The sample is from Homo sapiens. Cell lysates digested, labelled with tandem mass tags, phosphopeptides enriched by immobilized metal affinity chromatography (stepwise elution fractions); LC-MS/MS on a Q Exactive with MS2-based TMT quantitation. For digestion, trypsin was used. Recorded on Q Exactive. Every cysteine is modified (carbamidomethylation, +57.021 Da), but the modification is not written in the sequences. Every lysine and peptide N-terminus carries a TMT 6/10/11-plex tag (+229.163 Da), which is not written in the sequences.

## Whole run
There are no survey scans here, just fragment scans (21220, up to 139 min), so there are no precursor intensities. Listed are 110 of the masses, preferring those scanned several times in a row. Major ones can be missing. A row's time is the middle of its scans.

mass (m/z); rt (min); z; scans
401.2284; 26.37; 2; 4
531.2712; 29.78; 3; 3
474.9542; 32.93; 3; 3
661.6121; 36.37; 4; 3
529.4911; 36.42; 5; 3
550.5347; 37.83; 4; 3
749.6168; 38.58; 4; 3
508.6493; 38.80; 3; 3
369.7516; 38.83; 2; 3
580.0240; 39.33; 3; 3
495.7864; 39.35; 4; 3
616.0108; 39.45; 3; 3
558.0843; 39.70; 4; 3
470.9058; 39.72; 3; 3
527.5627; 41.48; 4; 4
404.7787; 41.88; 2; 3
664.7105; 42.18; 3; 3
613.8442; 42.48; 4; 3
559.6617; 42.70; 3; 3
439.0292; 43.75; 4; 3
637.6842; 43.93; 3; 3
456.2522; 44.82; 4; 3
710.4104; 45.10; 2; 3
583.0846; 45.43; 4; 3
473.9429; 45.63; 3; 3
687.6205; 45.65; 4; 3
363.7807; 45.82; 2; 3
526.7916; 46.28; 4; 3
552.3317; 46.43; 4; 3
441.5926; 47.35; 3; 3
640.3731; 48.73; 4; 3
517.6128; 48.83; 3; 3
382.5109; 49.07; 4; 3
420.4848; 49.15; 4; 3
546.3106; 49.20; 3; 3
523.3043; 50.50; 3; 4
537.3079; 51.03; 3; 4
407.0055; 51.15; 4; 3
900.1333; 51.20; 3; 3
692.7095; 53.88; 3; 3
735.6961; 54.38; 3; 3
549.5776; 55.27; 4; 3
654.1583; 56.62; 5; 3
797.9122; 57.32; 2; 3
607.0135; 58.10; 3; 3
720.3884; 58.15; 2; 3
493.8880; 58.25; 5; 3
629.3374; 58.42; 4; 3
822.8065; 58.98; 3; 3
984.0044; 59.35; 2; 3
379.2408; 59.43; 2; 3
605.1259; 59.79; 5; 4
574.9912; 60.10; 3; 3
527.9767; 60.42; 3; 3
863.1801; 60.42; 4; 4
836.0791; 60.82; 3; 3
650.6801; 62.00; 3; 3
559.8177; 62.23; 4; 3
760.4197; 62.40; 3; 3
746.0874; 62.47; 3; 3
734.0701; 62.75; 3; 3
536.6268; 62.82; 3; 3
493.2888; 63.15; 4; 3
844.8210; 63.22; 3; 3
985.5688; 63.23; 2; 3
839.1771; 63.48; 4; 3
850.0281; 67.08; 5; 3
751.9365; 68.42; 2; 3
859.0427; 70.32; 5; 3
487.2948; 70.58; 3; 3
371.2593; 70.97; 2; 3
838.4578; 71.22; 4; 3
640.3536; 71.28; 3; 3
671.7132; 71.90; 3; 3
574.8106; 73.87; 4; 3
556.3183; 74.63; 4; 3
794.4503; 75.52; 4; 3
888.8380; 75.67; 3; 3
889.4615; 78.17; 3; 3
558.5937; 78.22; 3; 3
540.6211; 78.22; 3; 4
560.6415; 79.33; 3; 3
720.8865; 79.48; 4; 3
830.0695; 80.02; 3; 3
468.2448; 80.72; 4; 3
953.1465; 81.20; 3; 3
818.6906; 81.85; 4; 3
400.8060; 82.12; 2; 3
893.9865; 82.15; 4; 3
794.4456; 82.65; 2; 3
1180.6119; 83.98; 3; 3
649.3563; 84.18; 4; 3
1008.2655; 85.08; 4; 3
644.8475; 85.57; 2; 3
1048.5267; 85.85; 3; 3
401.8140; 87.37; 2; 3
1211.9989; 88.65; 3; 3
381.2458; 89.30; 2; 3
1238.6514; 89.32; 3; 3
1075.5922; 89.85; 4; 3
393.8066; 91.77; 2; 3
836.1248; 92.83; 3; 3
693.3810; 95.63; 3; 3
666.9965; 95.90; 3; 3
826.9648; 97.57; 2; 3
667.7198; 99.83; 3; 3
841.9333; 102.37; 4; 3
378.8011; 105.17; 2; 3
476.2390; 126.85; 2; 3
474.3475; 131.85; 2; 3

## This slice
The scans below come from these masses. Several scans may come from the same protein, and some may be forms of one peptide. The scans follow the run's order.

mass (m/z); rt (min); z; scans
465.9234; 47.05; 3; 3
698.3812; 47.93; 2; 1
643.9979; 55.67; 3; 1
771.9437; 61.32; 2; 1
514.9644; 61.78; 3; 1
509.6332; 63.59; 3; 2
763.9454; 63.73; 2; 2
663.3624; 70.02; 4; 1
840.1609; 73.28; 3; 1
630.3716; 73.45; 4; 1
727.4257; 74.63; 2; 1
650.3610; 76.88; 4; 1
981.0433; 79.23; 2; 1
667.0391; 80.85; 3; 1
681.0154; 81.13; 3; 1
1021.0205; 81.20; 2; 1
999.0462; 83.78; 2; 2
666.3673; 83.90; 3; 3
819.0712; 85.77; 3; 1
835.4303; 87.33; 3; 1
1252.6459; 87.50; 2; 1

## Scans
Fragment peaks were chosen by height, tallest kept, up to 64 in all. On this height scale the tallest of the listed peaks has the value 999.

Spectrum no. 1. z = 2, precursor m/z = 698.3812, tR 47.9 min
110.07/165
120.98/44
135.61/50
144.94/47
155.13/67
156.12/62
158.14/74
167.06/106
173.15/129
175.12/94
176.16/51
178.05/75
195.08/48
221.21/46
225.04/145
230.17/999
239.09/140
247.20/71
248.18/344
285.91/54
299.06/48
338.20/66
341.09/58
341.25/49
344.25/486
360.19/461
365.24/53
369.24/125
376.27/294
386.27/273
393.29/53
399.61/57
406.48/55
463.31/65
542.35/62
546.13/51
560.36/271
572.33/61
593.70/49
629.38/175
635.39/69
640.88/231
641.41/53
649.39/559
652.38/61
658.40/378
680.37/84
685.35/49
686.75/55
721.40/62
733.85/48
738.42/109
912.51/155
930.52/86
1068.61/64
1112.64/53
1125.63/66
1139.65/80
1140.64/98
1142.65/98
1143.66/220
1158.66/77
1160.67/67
Possible peptides:
1. RPWS(+79.97)PSK (prob. 0.98)
Source protein: Transcription factor HIVEP3 (HIVEP3, Q5T1R4)
Labelled peaks: 376.27 = y1, 463.31 = y2, 560.36 = y3, 386.27 = b1, 542.35 = y3-H2O, 629.38 = y4-H3PO4, 912.51 = y6-H3PO4, 652.38 = b3-NH3, 738.42 = b4-H3PO4, 641.41 = a3, 649.39 = precursor-H3PO4++, 230.17 = tag ion

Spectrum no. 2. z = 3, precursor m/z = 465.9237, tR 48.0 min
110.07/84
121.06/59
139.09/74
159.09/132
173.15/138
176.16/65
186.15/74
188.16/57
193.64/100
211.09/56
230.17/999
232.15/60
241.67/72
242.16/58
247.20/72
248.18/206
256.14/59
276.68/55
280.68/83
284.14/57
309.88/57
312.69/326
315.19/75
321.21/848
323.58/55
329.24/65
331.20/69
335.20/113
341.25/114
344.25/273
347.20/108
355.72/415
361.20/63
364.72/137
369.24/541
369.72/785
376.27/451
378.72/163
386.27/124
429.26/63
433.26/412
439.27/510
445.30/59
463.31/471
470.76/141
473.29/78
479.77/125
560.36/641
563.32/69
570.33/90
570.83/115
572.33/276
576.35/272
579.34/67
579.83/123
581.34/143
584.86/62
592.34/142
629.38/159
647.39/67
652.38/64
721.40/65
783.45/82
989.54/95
The same neutral mass as scan 1, in a different charge state and at about the same time. Shared peaks include scan 1's b1, y1, y2 and y3.
Possible peptides:
1. RPWS(+79.97)PSK (prob. 0.99)
Source protein: Transcription factor HIVEP3 (HIVEP3, Q5T1R4)
Labelled peaks: 376.27 = y1, 463.31 = y2, 560.36 = y3, 280.68 = y3++, 386.27 = b1, 193.64 = b1++, 242.16 = b2++, 335.20 = b3++, 445.30 = y2-H2O, 629.38 = y4-H3PO4, 315.19 = y4-H3PO4++, 652.38 = b3-NH3, 369.72 = b4-H3PO4++, 433.26 = precursor-H3PO4+++, 159.09 = imm(W), 230.17 = tag ion

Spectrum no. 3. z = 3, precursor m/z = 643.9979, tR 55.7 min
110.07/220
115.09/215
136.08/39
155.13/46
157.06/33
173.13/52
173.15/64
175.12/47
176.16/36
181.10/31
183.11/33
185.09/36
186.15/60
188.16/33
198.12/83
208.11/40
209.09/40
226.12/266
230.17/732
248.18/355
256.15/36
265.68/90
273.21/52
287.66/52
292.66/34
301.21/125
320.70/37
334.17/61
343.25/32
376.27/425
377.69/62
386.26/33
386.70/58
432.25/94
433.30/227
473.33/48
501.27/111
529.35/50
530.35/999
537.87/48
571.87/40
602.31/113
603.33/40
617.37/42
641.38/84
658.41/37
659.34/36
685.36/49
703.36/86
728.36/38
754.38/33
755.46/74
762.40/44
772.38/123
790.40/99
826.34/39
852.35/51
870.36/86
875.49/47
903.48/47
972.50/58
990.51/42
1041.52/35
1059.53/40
Possible peptides:
1. AMS(+79.97)TTSISSPQPGK (prob. 0.60)
2. AMST(+79.97)TSISSPQPGK (prob. 0.20)
3. AMSTT(+79.97)SISSPQPGK (prob. 0.10)
4. AMSTTS(+79.97)ISSPQPGK (prob. 0.05)
Source protein: Drebrin-like protein (DBNL, Q9UJU6)
Labelled peaks, assuming the first: 376.27 = y1, 433.30 = y2, 530.35 = y3, 265.68 = y3++, 658.41 = y4, 755.46 = y5, 301.21 = b1, 432.25 = b2, 641.38 = y4-NH3, 501.27 = b3-H3PO4, 602.31 = b4-H3PO4, 703.36 = b5-H3PO4, 790.40 = b6-H3PO4, 870.36 = b6-H2O, 903.48 = b7-H3PO4, 990.51 = b8-H3PO4, 273.21 = a1, 185.09 = internal SP, 198.12 = internal PQ-CO, 226.12 = internal PQ, 230.17 = tag ion

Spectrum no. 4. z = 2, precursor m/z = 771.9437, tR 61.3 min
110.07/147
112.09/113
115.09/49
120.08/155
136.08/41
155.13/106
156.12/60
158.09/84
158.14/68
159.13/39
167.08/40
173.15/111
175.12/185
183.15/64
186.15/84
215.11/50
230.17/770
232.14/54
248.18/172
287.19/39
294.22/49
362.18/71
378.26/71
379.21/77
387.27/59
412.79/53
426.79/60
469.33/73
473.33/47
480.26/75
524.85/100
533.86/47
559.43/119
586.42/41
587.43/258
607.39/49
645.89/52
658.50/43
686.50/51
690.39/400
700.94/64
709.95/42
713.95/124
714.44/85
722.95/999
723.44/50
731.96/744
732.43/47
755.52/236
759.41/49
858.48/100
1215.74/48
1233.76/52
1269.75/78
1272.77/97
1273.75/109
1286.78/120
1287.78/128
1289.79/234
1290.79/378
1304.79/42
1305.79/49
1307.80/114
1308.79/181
Possible peptides:
1. KVS(+79.97)PLTFGR (prob. 0.99)
Source protein: Caveolae-associated protein 2 (CAVIN2, O95810)
Labelled peaks: 175.12 = y1, 232.14 = y2, 379.21 = y3, 480.26 = y4, 690.39 = y6, 587.43 = b1, 686.50 = b2, 158.09 = y1-NH3, 215.11 = y2-NH3, 362.18 = y3-NH3, 759.41 = y7-H3PO4, 858.48 = y8-H3PO4, 755.52 = b3-H3PO4, 426.79 = b4-H3PO4++, 533.86 = b6-H3PO4++, 607.39 = b7-H3PO4++, 559.43 = a1, 658.50 = a2, 722.95 = precursor-H3PO4++, 112.09 = imm(R-NH3), 120.08 = imm(F), 230.17 = tag ion

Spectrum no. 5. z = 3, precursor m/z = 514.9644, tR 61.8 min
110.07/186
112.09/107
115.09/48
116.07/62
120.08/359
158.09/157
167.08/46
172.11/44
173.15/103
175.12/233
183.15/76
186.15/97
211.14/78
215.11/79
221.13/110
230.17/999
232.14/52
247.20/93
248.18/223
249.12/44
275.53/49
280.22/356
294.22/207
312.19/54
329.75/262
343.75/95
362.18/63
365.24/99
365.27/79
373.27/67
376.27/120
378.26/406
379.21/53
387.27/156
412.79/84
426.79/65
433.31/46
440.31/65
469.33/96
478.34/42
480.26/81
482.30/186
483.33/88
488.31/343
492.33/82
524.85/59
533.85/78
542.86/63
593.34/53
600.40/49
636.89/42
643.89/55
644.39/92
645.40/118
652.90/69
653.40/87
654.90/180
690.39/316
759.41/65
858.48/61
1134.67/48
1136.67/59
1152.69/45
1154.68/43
Same neutral mass as scan 4, at another charge and at about the same time. Recurring here: scan 4's y1, y2, y3, y4 and y6.
Possible peptides:
1. KVS(+79.97)PLTFGR (prob. 0.99)
Source protein: Caveolae-associated protein 2 (CAVIN2, O95810)
Labelled peaks: 175.12 = y1, 232.14 = y2, 379.21 = y3, 480.26 = y4, 593.34 = y5, 690.39 = y6, 294.22 = b1++, 343.75 = b2++, 158.09 = y1-NH3, 215.11 = y2-NH3, 362.18 = y3-NH3, 759.41 = y7-H3PO4, 858.48 = y8-H3PO4, 378.26 = b3-H3PO4++, 426.79 = b4-H3PO4++, 483.33 = b5-H3PO4++, 533.85 = b6-H3PO4++, 482.30 = precursor-H3PO4+++, 312.19 = internal PLT, 112.09 = imm(R-NH3), 120.08 = imm(F), 230.17 = tag ion

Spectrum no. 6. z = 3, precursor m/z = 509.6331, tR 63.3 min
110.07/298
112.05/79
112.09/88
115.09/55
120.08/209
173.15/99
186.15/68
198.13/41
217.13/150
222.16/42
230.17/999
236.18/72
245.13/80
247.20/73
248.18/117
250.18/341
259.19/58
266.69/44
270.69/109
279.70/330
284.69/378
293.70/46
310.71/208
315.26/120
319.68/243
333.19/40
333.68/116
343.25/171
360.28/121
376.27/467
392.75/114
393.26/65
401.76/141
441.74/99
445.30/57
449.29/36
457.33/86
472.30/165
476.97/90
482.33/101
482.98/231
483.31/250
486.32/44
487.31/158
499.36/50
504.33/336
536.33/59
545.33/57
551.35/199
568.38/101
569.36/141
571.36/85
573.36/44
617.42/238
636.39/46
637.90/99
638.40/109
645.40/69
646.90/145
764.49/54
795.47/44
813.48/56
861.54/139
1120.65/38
Possible peptides:
1. LRS(+79.97)PFLQK (prob. 0.99)
Source protein: Drebrin-like protein (DBNL, Q9UJU6)
Labelled peaks: 376.27 = y1, 504.33 = y2, 617.42 = y3, 764.49 = y4, 861.54 = y5, 343.25 = b1, 499.36 = b2, 250.18 = b2++, 333.68 = b3++, 486.32 = y2-H2O, 487.31 = y2-NH3, 482.33 = b2-NH3, 568.38 = b3-H3PO4, 284.69 = b3-H3PO4++, 315.26 = a1, 476.97 = precursor-H3PO4+++, 112.09 = imm(R-NH3), 120.08 = imm(F), 230.17 = tag ion

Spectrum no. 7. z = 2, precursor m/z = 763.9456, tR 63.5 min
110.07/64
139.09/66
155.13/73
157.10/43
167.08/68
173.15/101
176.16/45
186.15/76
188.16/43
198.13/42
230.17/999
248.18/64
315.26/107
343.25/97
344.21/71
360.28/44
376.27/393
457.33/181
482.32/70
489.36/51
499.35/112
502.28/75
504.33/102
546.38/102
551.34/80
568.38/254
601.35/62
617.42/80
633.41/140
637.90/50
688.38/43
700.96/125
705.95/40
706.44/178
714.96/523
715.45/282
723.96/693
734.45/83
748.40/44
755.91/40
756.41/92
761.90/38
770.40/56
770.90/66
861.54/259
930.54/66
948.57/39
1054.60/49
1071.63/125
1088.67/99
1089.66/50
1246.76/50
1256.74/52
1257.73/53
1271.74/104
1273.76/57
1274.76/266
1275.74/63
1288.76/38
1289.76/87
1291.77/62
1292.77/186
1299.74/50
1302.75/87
Same neutral mass as scan 6, at another charge and at about the same time. The peaks in common include that scan's b1, b2, y1, y2, y3 and y5.
Possible peptides:
1. LRS(+79.97)PFLQK (prob. 0.99)
Source protein: Drebrin-like protein (DBNL, Q9UJU6)
Labelled peaks: 376.27 = y1, 504.33 = y2, 617.42 = y3, 861.54 = y5, 343.25 = b1, 499.35 = b2, 482.32 = b2-NH3, 568.38 = b3-H3PO4, 315.26 = a1, 714.96 = precursor-H3PO4++, 230.17 = tag ion

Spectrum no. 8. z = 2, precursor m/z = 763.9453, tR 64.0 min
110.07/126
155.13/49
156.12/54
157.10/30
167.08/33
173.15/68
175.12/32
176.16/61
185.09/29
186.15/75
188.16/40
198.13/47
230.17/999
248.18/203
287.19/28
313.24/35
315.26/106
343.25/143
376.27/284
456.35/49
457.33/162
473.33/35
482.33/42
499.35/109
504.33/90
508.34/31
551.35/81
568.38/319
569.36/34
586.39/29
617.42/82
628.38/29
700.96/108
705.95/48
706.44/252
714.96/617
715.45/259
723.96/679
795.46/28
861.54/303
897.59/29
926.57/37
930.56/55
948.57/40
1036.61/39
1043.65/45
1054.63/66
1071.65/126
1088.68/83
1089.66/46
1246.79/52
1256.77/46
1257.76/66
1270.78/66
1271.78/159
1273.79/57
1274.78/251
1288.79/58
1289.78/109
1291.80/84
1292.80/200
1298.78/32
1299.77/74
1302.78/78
The same precursor as scan 7. The peaks in common include scan 7's b1, b2, y1, y2, y3 and y5.
Possible peptides:
1. LRS(+79.97)PFLQK (prob. 0.99)
Source protein: Drebrin-like protein (DBNL, Q9UJU6)
Labelled peaks: 376.27 = y1, 504.33 = y2, 617.42 = y3, 861.54 = y5, 343.25 = b1, 499.35 = b2, 930.56 = y6-H3PO4, 482.33 = b2-NH3, 568.38 = b3-H3PO4, 315.26 = a1, 714.96 = precursor-H3PO4++, 230.17 = tag ion

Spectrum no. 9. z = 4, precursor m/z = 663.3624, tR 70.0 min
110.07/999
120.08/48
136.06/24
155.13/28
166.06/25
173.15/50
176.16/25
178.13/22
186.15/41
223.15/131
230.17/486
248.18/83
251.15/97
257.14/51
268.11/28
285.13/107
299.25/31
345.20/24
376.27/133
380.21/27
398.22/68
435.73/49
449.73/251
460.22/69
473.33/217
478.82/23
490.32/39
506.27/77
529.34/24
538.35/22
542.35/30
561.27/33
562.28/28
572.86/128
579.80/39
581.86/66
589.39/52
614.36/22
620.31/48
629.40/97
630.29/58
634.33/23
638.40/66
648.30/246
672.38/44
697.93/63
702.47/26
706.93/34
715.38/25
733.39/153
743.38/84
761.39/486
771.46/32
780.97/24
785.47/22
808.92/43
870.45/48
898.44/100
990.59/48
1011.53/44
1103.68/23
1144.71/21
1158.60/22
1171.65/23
Possible peptides:
1. DDTSLHLFHISTGKS(+79.97)PK (prob. 0.90)
Source protein: Ankyrin repeat domain-containing protein 12 (ANKRD12, Q6UB98)
Labelled peaks: 376.27 = y1, 473.33 = y2, 345.20 = b1, 460.22 = b2, 561.27 = b3, 648.30 = b4, 761.39 = b5, 898.44 = b6, 449.73 = b6++, 1011.53 = b7, 506.27 = b7++, 1158.60 = b8, 579.80 = b8++, 542.35 = y3-H3PO4, 478.82 = y5-H3PO4++, 529.34 = y6-H3PO4++, 1144.71 = y7-H3PO4, 572.86 = y7-H3PO4++, 629.40 = y8-H3PO4++, 697.93 = y9-H3PO4++, 771.46 = y10-H3PO4++, 630.29 = b4-H2O, 743.38 = b5-H2O, 620.31 = a4, 733.39 = a5, 870.45 = a6, 223.15 = internal LH-CO, 251.15 = internal LH, 257.14 = internal FH-CO, 285.13 = internal FH, 398.22 = internal HLF, 110.07 = imm(H), 120.08 = imm(F), 230.17 = tag ion

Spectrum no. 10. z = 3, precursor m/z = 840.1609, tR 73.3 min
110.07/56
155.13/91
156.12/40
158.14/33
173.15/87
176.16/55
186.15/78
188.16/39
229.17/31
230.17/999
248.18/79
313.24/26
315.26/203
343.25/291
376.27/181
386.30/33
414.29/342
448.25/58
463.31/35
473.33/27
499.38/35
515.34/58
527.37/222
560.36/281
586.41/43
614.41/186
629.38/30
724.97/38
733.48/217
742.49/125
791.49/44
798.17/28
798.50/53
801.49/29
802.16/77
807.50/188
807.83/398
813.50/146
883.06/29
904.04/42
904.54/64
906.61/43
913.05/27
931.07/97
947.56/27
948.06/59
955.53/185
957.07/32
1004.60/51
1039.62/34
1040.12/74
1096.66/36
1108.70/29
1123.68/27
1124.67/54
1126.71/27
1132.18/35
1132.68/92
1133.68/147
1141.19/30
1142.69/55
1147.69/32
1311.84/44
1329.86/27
Possible peptides:
1. LALSPEDKPIRLS(+79.97)PSK (prob. 0.99)
Source protein: Trinucleotide repeat-containing gene 18 protein (TNRC18, O15417)
Labelled peaks: 376.27 = y1, 463.31 = y2, 560.36 = y3, 343.25 = b1, 414.29 = b2, 527.37 = b3, 614.41 = b4, 955.53 = b7, 629.38 = y4-H3PO4, 1108.70 = y8-H3PO4, 733.48 = y9-H3PO4++, 904.04 = y12-H3PO4++, 947.56 = y13-H3PO4++, 1039.62 = y15-H3PO4++, 931.07 = b13-H3PO4++, 315.26 = a1, 386.30 = a2, 499.38 = a3, 586.41 = a4, 807.50 = precursor-H3PO4+++, 230.17 = tag ion, 807.83 = precursor-H3PO4+++ isotope, 904.54 = y12-H3PO4++ isotope, 948.06 = y13-H3PO4++ isotope, 1040.12 = y15-H3PO4++ isotope

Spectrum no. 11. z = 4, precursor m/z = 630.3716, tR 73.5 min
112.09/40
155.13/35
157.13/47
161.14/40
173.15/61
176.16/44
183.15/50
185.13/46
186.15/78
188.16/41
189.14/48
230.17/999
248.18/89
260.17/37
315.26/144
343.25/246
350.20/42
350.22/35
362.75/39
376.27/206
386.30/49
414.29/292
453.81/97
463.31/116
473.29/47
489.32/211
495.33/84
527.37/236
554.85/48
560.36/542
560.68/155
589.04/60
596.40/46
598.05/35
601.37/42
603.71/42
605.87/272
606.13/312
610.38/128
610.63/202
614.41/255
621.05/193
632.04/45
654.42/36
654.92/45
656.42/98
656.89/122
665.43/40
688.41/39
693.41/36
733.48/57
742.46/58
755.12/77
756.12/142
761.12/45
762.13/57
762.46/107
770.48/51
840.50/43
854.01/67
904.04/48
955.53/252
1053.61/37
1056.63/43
Same neutral mass as scan 10, in a different charge state and at about the same time. The peaks in common include that scan's b1, b2, b3, b4, b7, y1, y2 and y3.
Possible peptides:
1. LALSPEDKPIRLS(+79.97)PSK (prob. 0.99)
Source protein: Trinucleotide repeat-containing gene 18 protein (TNRC18, O15417)
Labelled peaks: 376.27 = y1, 463.31 = y2, 560.36 = y3, 343.25 = b1, 414.29 = b2, 527.37 = b3, 614.41 = b4, 840.50 = b6, 955.53 = b7, 656.89 = b8++, 742.46 = y5-H3PO4, 554.85 = y8-H3PO4++, 733.48 = y9-H3PO4++, 904.04 = y12-H3PO4++, 596.40 = b4-H2O, 315.26 = a1, 386.30 = a2, 605.87 = precursor-H3PO4++++, 157.13 = internal AL-CO, 185.13 = internal AL, 473.29 = internal DK, 112.09 = imm(R-NH3), 230.17 = tag ion, 606.13 = precursor-H3PO4++++ isotope

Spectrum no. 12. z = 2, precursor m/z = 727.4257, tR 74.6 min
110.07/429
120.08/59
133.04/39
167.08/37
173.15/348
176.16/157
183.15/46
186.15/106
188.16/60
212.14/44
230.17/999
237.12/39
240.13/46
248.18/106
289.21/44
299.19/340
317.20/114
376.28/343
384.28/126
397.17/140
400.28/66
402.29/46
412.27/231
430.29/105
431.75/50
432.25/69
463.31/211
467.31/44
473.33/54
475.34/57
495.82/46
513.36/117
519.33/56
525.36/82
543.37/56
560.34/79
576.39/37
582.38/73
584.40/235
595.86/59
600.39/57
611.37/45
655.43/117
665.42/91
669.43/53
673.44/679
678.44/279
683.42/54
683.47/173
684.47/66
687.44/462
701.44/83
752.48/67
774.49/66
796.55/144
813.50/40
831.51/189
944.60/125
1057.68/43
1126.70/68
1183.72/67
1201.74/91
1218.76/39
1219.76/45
Possible peptides:
1. S(+79.97)ILGTPLSK (prob. 0.99)
Source protein: Myotubularin-related protein 10 (MTMR10, Q9NXD2)
Labelled peaks: 376.28 = y1, 463.31 = y2, 576.39 = y3, 673.44 = y4, 774.49 = y5, 831.51 = y6, 944.60 = y7, 1057.68 = y8, 397.17 = b1, 655.43 = y4-H2O, 813.50 = y6-H2O, 412.27 = b2-H3PO4, 525.36 = b3-H3PO4, 582.38 = b4-H3PO4, 683.42 = b5-H3PO4, 678.44 = precursor-H3PO4++, 230.17 = tag ion

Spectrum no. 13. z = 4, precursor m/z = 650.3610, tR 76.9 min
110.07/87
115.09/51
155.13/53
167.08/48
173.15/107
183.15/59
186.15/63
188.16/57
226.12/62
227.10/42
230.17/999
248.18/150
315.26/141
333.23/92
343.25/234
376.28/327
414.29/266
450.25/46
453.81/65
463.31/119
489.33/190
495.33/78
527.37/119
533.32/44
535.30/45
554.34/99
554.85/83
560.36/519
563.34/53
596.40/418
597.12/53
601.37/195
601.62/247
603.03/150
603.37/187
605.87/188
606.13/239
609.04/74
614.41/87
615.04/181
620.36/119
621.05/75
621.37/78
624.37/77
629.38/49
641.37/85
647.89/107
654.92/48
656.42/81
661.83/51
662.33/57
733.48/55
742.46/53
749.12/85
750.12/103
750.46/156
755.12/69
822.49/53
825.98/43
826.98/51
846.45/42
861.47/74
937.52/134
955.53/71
Against scan 10, the neutral mass is about 79.95 Da heavier. Shared peaks include scan 10's b1, b2, b3, y1, y2 and y3.
Possible peptides:
1. LALS(+79.97)PEDKPIRLS(+79.97)PSK (prob. 0.98)
Source protein: Trinucleotide repeat-containing gene 18 protein (TNRC18, O15417)
Labelled peaks: 376.28 = y1, 463.31 = y2, 560.36 = y3, 343.25 = b1, 414.29 = b2, 527.37 = b3, 629.38 = y4-H3PO4, 742.46 = y5-H3PO4, 554.85 = y8-H3PO4++, 733.48 = y9-H3PO4++, 596.40 = b4-H3PO4, 822.49 = b6-H3PO4, 937.52 = b7-H3PO4, 647.89 = b8-H3PO4++, 315.26 = a1, 230.17 = tag ion

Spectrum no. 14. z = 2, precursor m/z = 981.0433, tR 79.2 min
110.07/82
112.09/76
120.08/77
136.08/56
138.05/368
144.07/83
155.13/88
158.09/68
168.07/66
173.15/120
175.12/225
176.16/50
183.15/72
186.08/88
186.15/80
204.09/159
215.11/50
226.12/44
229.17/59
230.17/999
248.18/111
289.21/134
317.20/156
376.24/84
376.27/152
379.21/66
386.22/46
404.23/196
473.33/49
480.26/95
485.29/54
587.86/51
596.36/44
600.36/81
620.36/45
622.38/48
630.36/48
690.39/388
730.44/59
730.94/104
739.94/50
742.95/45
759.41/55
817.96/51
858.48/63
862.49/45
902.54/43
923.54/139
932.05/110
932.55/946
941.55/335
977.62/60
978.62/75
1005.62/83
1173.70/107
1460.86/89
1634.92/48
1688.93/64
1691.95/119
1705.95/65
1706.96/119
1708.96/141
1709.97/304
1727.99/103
Compared with scan 4, the neutral mass is about 418.20 Da heavier. The peaks in common include scan 4's y1, y3, y4 and y6. Shifted by that mass: that scan's b1 to 1005.62 (b5 here).
Possible peptides:
1. SSPFKVS(+79.97)PLTFGR (prob. 0.90)
Source protein: Caveolae-associated protein 2 (CAVIN2, O95810)
Labelled peaks: 175.12 = y1, 379.21 = y3, 480.26 = y4, 690.39 = y6, 317.20 = b1, 404.23 = b2, 1005.62 = b5, 158.09 = y1-NH3, 215.11 = y2-NH3, 759.41 = y7-H3PO4, 858.48 = y8-H3PO4, 730.44 = y11-H3PO4++, 386.22 = b2-H2O, 1173.70 = b7-H3PO4, 742.95 = b10-H3PO4++, 289.21 = a1, 376.24 = a2, 977.62 = a5, 932.05 = precursor-H3PO4++, 112.09 = imm(R-NH3), 120.08 = imm(F), 230.17 = tag ion, 730.94 = y11-H3PO4++ isotope

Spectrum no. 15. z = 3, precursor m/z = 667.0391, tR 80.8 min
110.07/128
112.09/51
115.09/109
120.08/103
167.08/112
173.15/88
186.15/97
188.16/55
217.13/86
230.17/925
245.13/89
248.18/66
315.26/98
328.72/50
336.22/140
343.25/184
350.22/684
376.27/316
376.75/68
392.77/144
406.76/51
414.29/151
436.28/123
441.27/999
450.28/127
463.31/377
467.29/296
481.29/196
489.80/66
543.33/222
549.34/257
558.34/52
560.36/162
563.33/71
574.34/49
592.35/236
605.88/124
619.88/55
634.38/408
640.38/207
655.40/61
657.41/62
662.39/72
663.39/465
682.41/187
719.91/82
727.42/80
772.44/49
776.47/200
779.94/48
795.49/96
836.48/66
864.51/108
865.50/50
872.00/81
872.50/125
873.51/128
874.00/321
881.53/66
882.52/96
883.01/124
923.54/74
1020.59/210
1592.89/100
Possible peptides:
1. LAERLS(+79.97)PFLAESK (prob. 0.99)
Source protein: Trinucleotide repeat-containing gene 18 protein (TNRC18, O15417)
Labelled peaks: 376.27 = y1, 463.31 = y2, 592.35 = y3, 663.39 = y4, 776.47 = y5, 923.54 = y6, 1020.59 = y7, 343.25 = b1, 414.29 = b2, 543.33 = b3, 350.22 = b4++, 406.76 = b5++, 574.34 = y3-H2O, 779.94 = y12-H3PO4++, 682.41 = b4-NH3, 795.49 = b5-NH3, 441.27 = b6-H3PO4++, 489.80 = b7-H3PO4++, 563.33 = b8-H3PO4++, 619.88 = b9-H3PO4++, 655.40 = b10-H3PO4++, 719.91 = b11-H3PO4++, 315.26 = a1, 634.38 = precursor-H3PO4+++, 217.13 = internal PF-CO, 245.13 = internal PF, 112.09 = imm(R-NH3), 120.08 = imm(F), 230.17 = tag ion

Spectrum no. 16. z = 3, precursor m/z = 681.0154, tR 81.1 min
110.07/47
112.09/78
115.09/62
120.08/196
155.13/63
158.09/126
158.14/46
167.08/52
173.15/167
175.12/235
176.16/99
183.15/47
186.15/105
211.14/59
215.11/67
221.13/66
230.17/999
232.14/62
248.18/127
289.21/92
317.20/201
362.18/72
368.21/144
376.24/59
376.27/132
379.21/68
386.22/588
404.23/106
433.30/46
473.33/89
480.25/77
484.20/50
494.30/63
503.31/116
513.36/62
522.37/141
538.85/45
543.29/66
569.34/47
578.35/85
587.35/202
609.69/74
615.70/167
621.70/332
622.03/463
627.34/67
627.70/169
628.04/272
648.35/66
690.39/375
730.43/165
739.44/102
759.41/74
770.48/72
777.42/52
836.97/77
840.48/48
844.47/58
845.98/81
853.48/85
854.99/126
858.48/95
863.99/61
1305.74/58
Compared with scan 14, the neutral mass is about 79.95 Da heavier. Recurring here: that scan's b1, y1, y3, y4 and y6.
Possible peptides:
1. SS(+79.97)PFKVS(+79.97)PLTFGR (prob. 0.99)
Source protein: Caveolae-associated protein 2 (CAVIN2, O95810)
Labelled peaks: 175.12 = y1, 232.14 = y2, 379.21 = y3, 480.25 = y4, 690.39 = y6, 317.20 = b1, 484.20 = b2, 543.29 = b5++, 158.09 = y1-NH3, 215.11 = y2-NH3, 362.18 = y3-NH3, 759.41 = y7-H3PO4, 858.48 = y8-H3PO4, 730.43 = y11-H3PO4++, 386.22 = b2-H3PO4, 494.30 = b5-H3PO4++, 627.34 = b7-H3PO4++, 289.21 = a1, 648.35 = precursor-H3PO4+++, 112.09 = imm(R-NH3), 120.08 = imm(F), 230.17 = tag ion

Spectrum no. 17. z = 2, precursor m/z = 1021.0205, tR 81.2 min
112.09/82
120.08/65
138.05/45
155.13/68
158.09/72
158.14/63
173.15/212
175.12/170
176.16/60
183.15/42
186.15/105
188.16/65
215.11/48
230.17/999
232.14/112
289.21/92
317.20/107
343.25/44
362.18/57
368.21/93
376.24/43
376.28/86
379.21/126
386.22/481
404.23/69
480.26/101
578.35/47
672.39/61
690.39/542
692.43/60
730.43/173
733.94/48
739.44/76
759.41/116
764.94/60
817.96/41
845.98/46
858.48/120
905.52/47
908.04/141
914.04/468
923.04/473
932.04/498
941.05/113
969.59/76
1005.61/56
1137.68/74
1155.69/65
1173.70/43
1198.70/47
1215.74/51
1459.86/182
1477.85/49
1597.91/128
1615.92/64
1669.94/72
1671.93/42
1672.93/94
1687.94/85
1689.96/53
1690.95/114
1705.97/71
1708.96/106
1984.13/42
Same neutral mass as scan 16, at another charge and at about the same time. The peaks in common include scan 16's b1, y1, y2, y3, y4 and y6.
Possible peptides:
1. SS(+79.97)PFKVS(+79.97)PLTFGR (prob. 0.98)
Source protein: Caveolae-associated protein 2 (CAVIN2, O95810)
Labelled peaks: 175.12 = y1, 232.14 = y2, 379.21 = y3, 480.26 = y4, 690.39 = y6, 317.20 = b1, 158.09 = y1-NH3, 215.11 = y2-NH3, 362.18 = y3-NH3, 672.39 = y6-H2O, 759.41 = y7-H3PO4, 858.48 = y8-H3PO4, 1215.74 = y9-H3PO4, 1459.86 = y11-H3PO4, 730.43 = y11-H3PO4++, 386.22 = b2-H3PO4, 289.21 = a1, 112.09 = imm(R-NH3), 120.08 = imm(F), 230.17 = tag ion

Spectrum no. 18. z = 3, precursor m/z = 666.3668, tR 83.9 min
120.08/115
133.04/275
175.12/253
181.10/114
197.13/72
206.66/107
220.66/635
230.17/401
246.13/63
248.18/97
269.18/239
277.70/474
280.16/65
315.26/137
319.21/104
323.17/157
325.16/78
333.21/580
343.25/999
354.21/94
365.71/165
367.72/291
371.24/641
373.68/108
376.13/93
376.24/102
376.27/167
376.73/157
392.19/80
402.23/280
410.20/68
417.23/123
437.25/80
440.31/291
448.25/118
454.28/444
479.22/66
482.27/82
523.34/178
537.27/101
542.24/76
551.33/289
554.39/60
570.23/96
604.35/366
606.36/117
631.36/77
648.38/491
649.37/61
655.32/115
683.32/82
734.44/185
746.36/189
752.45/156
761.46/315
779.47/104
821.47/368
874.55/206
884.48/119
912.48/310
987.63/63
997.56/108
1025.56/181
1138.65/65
Possible peptides:
1. LPPQSCLLLPPT(+79.97)PVR (prob. 0.99)
Source protein: Small subunit processome component 20 homolog (UTP20, O75691)
Labelled peaks: 175.12 = y1, 371.24 = y3, 325.16 = y5++, 746.36 = y6, 373.68 = y6++, 343.25 = b1, 440.31 = b2, 752.45 = b5, 912.48 = b6, 1025.56 = b7, 1138.65 = b8, 354.21 = y3-NH3, 454.28 = y4-H3PO4, 551.33 = y5-H3PO4, 761.46 = y7-H3PO4, 874.55 = y8-H3PO4, 987.63 = y9-H3PO4, 734.44 = b5-H2O, 315.26 = a1, 884.48 = a6, 997.56 = a7, 197.13 = internal PV, 323.17 = internal PPQ, 376.13 = internal QSC, 410.20 = internal PPQS, 570.23 = internal PPQSC, 683.32 = internal PPQSCL, 133.04 = imm(C(cam)), 230.17 = tag ion

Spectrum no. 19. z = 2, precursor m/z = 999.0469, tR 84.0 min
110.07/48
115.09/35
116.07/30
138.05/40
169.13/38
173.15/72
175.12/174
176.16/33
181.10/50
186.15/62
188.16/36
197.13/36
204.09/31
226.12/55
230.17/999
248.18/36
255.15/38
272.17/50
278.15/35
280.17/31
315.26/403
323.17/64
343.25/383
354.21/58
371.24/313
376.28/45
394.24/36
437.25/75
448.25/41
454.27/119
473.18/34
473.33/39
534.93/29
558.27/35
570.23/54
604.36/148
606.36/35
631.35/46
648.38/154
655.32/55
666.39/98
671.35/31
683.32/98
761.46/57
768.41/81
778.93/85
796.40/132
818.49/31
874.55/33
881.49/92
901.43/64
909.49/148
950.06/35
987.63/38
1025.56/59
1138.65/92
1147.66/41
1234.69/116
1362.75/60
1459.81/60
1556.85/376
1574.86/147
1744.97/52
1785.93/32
Same neutral mass as scan 18, at another charge and at about the same time. Recurring here: that scan's b1, b7, b8, y1 and y3.
Possible peptides:
1. LPPQSCLLLPPT(+79.97)PVR (prob. 0.99)
Source protein: Small subunit processome component 20 homolog (UTP20, O75691)
Labelled peaks: 175.12 = y1, 371.24 = y3, 343.25 = b1, 1025.56 = b7, 1138.65 = b8, 354.21 = y3-NH3, 454.27 = y4-H3PO4, 648.38 = y6-H3PO4, 761.46 = y7-H3PO4, 874.55 = y8-H3PO4, 987.63 = y9-H3PO4, 1147.66 = y10-H3PO4, 1362.75 = y12-H3PO4, 1459.81 = y13-H3PO4, 1556.85 = y14-H3PO4, 778.93 = y14-H3PO4++, 315.26 = a1, 950.06 = precursor-H3PO4++, 169.13 = internal PV-CO, 197.13 = internal PV, 226.12 = internal PQ, 323.17 = internal PPQ, 473.18 = internal PQSC, 570.23 = internal PPQSC, 683.32 = internal PPQSCL, 230.17 = tag ion

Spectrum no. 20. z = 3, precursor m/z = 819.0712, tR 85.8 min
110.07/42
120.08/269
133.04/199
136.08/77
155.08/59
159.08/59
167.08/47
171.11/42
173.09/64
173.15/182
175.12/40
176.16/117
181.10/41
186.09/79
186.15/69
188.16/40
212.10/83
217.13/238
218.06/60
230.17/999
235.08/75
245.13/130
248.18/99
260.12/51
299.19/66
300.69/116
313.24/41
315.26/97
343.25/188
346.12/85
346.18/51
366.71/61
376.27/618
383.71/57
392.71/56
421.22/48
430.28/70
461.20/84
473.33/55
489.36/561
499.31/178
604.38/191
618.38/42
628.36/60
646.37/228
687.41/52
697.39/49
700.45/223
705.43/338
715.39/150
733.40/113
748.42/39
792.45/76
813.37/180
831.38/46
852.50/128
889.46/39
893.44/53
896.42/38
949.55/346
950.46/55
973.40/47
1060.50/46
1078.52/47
Possible peptides:
1. LSS(+79.97)FSCGQASATPFTDIK (prob. 0.95)
Source protein: Maternal embryonic leucine zipper kinase (MELK, Q14680)
Labelled peaks: 376.27 = y1, 489.36 = y2, 604.38 = y3, 705.43 = y4, 852.50 = y5, 949.55 = y6, 343.25 = b1, 430.28 = b2, 831.38 = b5, 499.31 = b3-H3PO4, 646.37 = b4-H3PO4, 733.40 = b5-H3PO4, 813.37 = b5-H2O, 893.44 = b6-H3PO4, 973.40 = b6-H2O, 950.46 = b7-H3PO4, 1078.52 = b8-H3PO4, 315.26 = a1, 155.08 = internal AT-H2O, 159.08 = internal AS, 173.09 = internal AT, 186.09 = internal GQ, 217.13 = internal PF-CO, 218.06 = internal CG, 245.13 = internal PF, 260.12 = internal SAT, 346.12 = internal CGQ, 346.18 = internal TPF, 461.20 = internal PFTD, 120.08 = imm(F), 133.04 = imm(C(cam)), 230.17 = tag ion

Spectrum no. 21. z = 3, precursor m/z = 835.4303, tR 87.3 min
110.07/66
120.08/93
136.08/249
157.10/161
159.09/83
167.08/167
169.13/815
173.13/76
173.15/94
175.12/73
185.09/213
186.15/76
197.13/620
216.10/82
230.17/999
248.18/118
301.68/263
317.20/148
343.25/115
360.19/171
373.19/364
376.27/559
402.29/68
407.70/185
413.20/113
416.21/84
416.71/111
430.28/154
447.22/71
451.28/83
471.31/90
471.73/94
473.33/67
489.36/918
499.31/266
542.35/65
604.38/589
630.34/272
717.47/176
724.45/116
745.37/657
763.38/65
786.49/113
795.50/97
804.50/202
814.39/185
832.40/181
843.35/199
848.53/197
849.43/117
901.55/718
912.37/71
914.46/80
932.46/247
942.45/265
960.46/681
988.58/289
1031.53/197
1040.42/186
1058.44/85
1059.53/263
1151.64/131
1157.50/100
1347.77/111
Possible peptides:
1. SLS(+79.97)MDSQVPVYSPSIDLK (prob. 0.99)
Source protein: Zinc finger and BTB domain-containing protein 21 (ZBTB21, Q9ULJ3)
Labelled peaks: 376.27 = y1, 489.36 = y2, 604.38 = y3, 717.47 = y4, 804.50 = y5, 901.55 = y6, 451.28 = y6++, 988.58 = y7, 1151.64 = y8, 1347.77 = y10, 317.20 = b1, 430.28 = b2, 843.35 = b5, 1058.44 = b7, 1157.50 = b8, 786.49 = y5-H2O, 499.31 = b3-H3PO4, 630.34 = b4-H3PO4, 745.37 = b5-H3PO4, 832.40 = b6-H3PO4, 912.37 = b6-H2O, 960.46 = b7-H3PO4, 1040.42 = b7-H2O, 1059.53 = b8-H3PO4, 402.29 = a2, 157.10 = internal SP-CO, 167.08 = internal SP-H2O, 169.13 = internal VP-CO, 185.09 = internal SP, 197.13 = internal VP, 216.10 = internal SQ, 360.19 = internal PVY, 413.20 = internal PSID, 447.22 = internal PVYS, 136.08 = imm(Y), 230.17 = tag ion

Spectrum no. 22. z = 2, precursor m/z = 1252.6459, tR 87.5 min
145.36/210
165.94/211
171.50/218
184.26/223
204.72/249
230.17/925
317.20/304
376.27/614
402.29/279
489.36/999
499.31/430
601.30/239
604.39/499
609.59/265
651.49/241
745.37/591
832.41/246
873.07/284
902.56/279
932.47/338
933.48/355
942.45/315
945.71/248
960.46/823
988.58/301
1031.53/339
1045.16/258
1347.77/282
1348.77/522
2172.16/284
Same neutral mass as scan 21, at another charge and at about the same time. The peaks in common include scan 21's b1, y1, y2, y3, y7 and y10.
Possible peptides:
1. SLS(+79.97)MDSQVPVYSPSIDLK (prob. 0.95)
Source protein: Zinc finger and BTB domain-containing protein 21 (ZBTB21, Q9ULJ3)
Labelled peaks: 376.27 = y1, 489.36 = y2, 604.39 = y3, 988.58 = y7, 1347.77 = y10, 317.20 = b1, 499.31 = b3-H3PO4, 745.37 = b5-H3PO4, 832.41 = b6-H3PO4, 960.46 = b7-H3PO4, 402.29 = a2, 230.17 = tag ion

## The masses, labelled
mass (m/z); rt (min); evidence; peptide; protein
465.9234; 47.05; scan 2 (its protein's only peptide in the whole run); RPWS(+79.97)PSK; HIVEP3 (rests on one peptide)
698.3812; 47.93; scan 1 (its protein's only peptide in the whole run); RPWS(+79.97)PSK; HIVEP3 (rests on one peptide)
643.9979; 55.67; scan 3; AMS(+79.97)TTSISSPQPGK (site uncertain); DBNL
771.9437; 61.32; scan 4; KVS(+79.97)PLTFGR; CAVIN2
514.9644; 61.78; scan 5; KVS(+79.97)PLTFGR; CAVIN2
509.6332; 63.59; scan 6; LRS(+79.97)PFLQK; DBNL
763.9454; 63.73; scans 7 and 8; LRS(+79.97)PFLQK; DBNL
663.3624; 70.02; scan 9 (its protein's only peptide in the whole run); DDTSLHLFHISTGKS(+79.97)PK; ANKRD12 (rests on one peptide)
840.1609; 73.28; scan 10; LALSPEDKPIRLS(+79.97)PSK; TNRC18
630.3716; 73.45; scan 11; LALSPEDKPIRLS(+79.97)PSK; TNRC18
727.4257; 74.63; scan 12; S(+79.97)ILGTPLSK; MTMR10
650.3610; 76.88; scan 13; LALS(+79.97)PEDKPIRLS(+79.97)PSK; TNRC18
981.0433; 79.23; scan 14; SSPFKVS(+79.97)PLTFGR; CAVIN2
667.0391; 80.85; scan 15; LAERLS(+79.97)PFLAESK; TNRC18
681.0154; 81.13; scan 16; SS(+79.97)PFKVS(+79.97)PLTFGR; CAVIN2
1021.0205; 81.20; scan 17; SS(+79.97)PFKVS(+79.97)PLTFGR; CAVIN2
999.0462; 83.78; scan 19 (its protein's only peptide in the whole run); LPPQSCLLLPPT(+79.97)PVR; UTP20 (rests on one peptide)
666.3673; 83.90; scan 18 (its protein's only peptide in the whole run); LPPQSCLLLPPT(+79.97)PVR; UTP20 (rests on one peptide)
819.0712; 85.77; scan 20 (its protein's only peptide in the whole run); LSS(+79.97)FSCGQASATPFTDIK; MELK (rests on one peptide)
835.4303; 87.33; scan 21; SLS(+79.97)MDSQVPVYSPSIDLK; ZBTB21
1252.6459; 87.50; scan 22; SLS(+79.97)MDSQVPVYSPSIDLK; ZBTB21

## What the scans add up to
- Scans 3, 6, 7 and 8: 2 peptides of Drebrin-like protein (DBNL, Q9UJU6). These scans cover residues 267-288 of its 430 residues.
- Scans 4, 5, 14, 16 and 17: 2 peptides of Caveolae-associated protein 2 (CAVIN2, O95810). These scans cover residues 287-299 of its 425 residues.
- Scans 10, 11, 13 and 15: 2 peptides of Trinucleotide repeat-containing gene 18 protein (TNRC18, O15417). These scans cover residues 258-270 and 1124-1139 of its 2968 residues.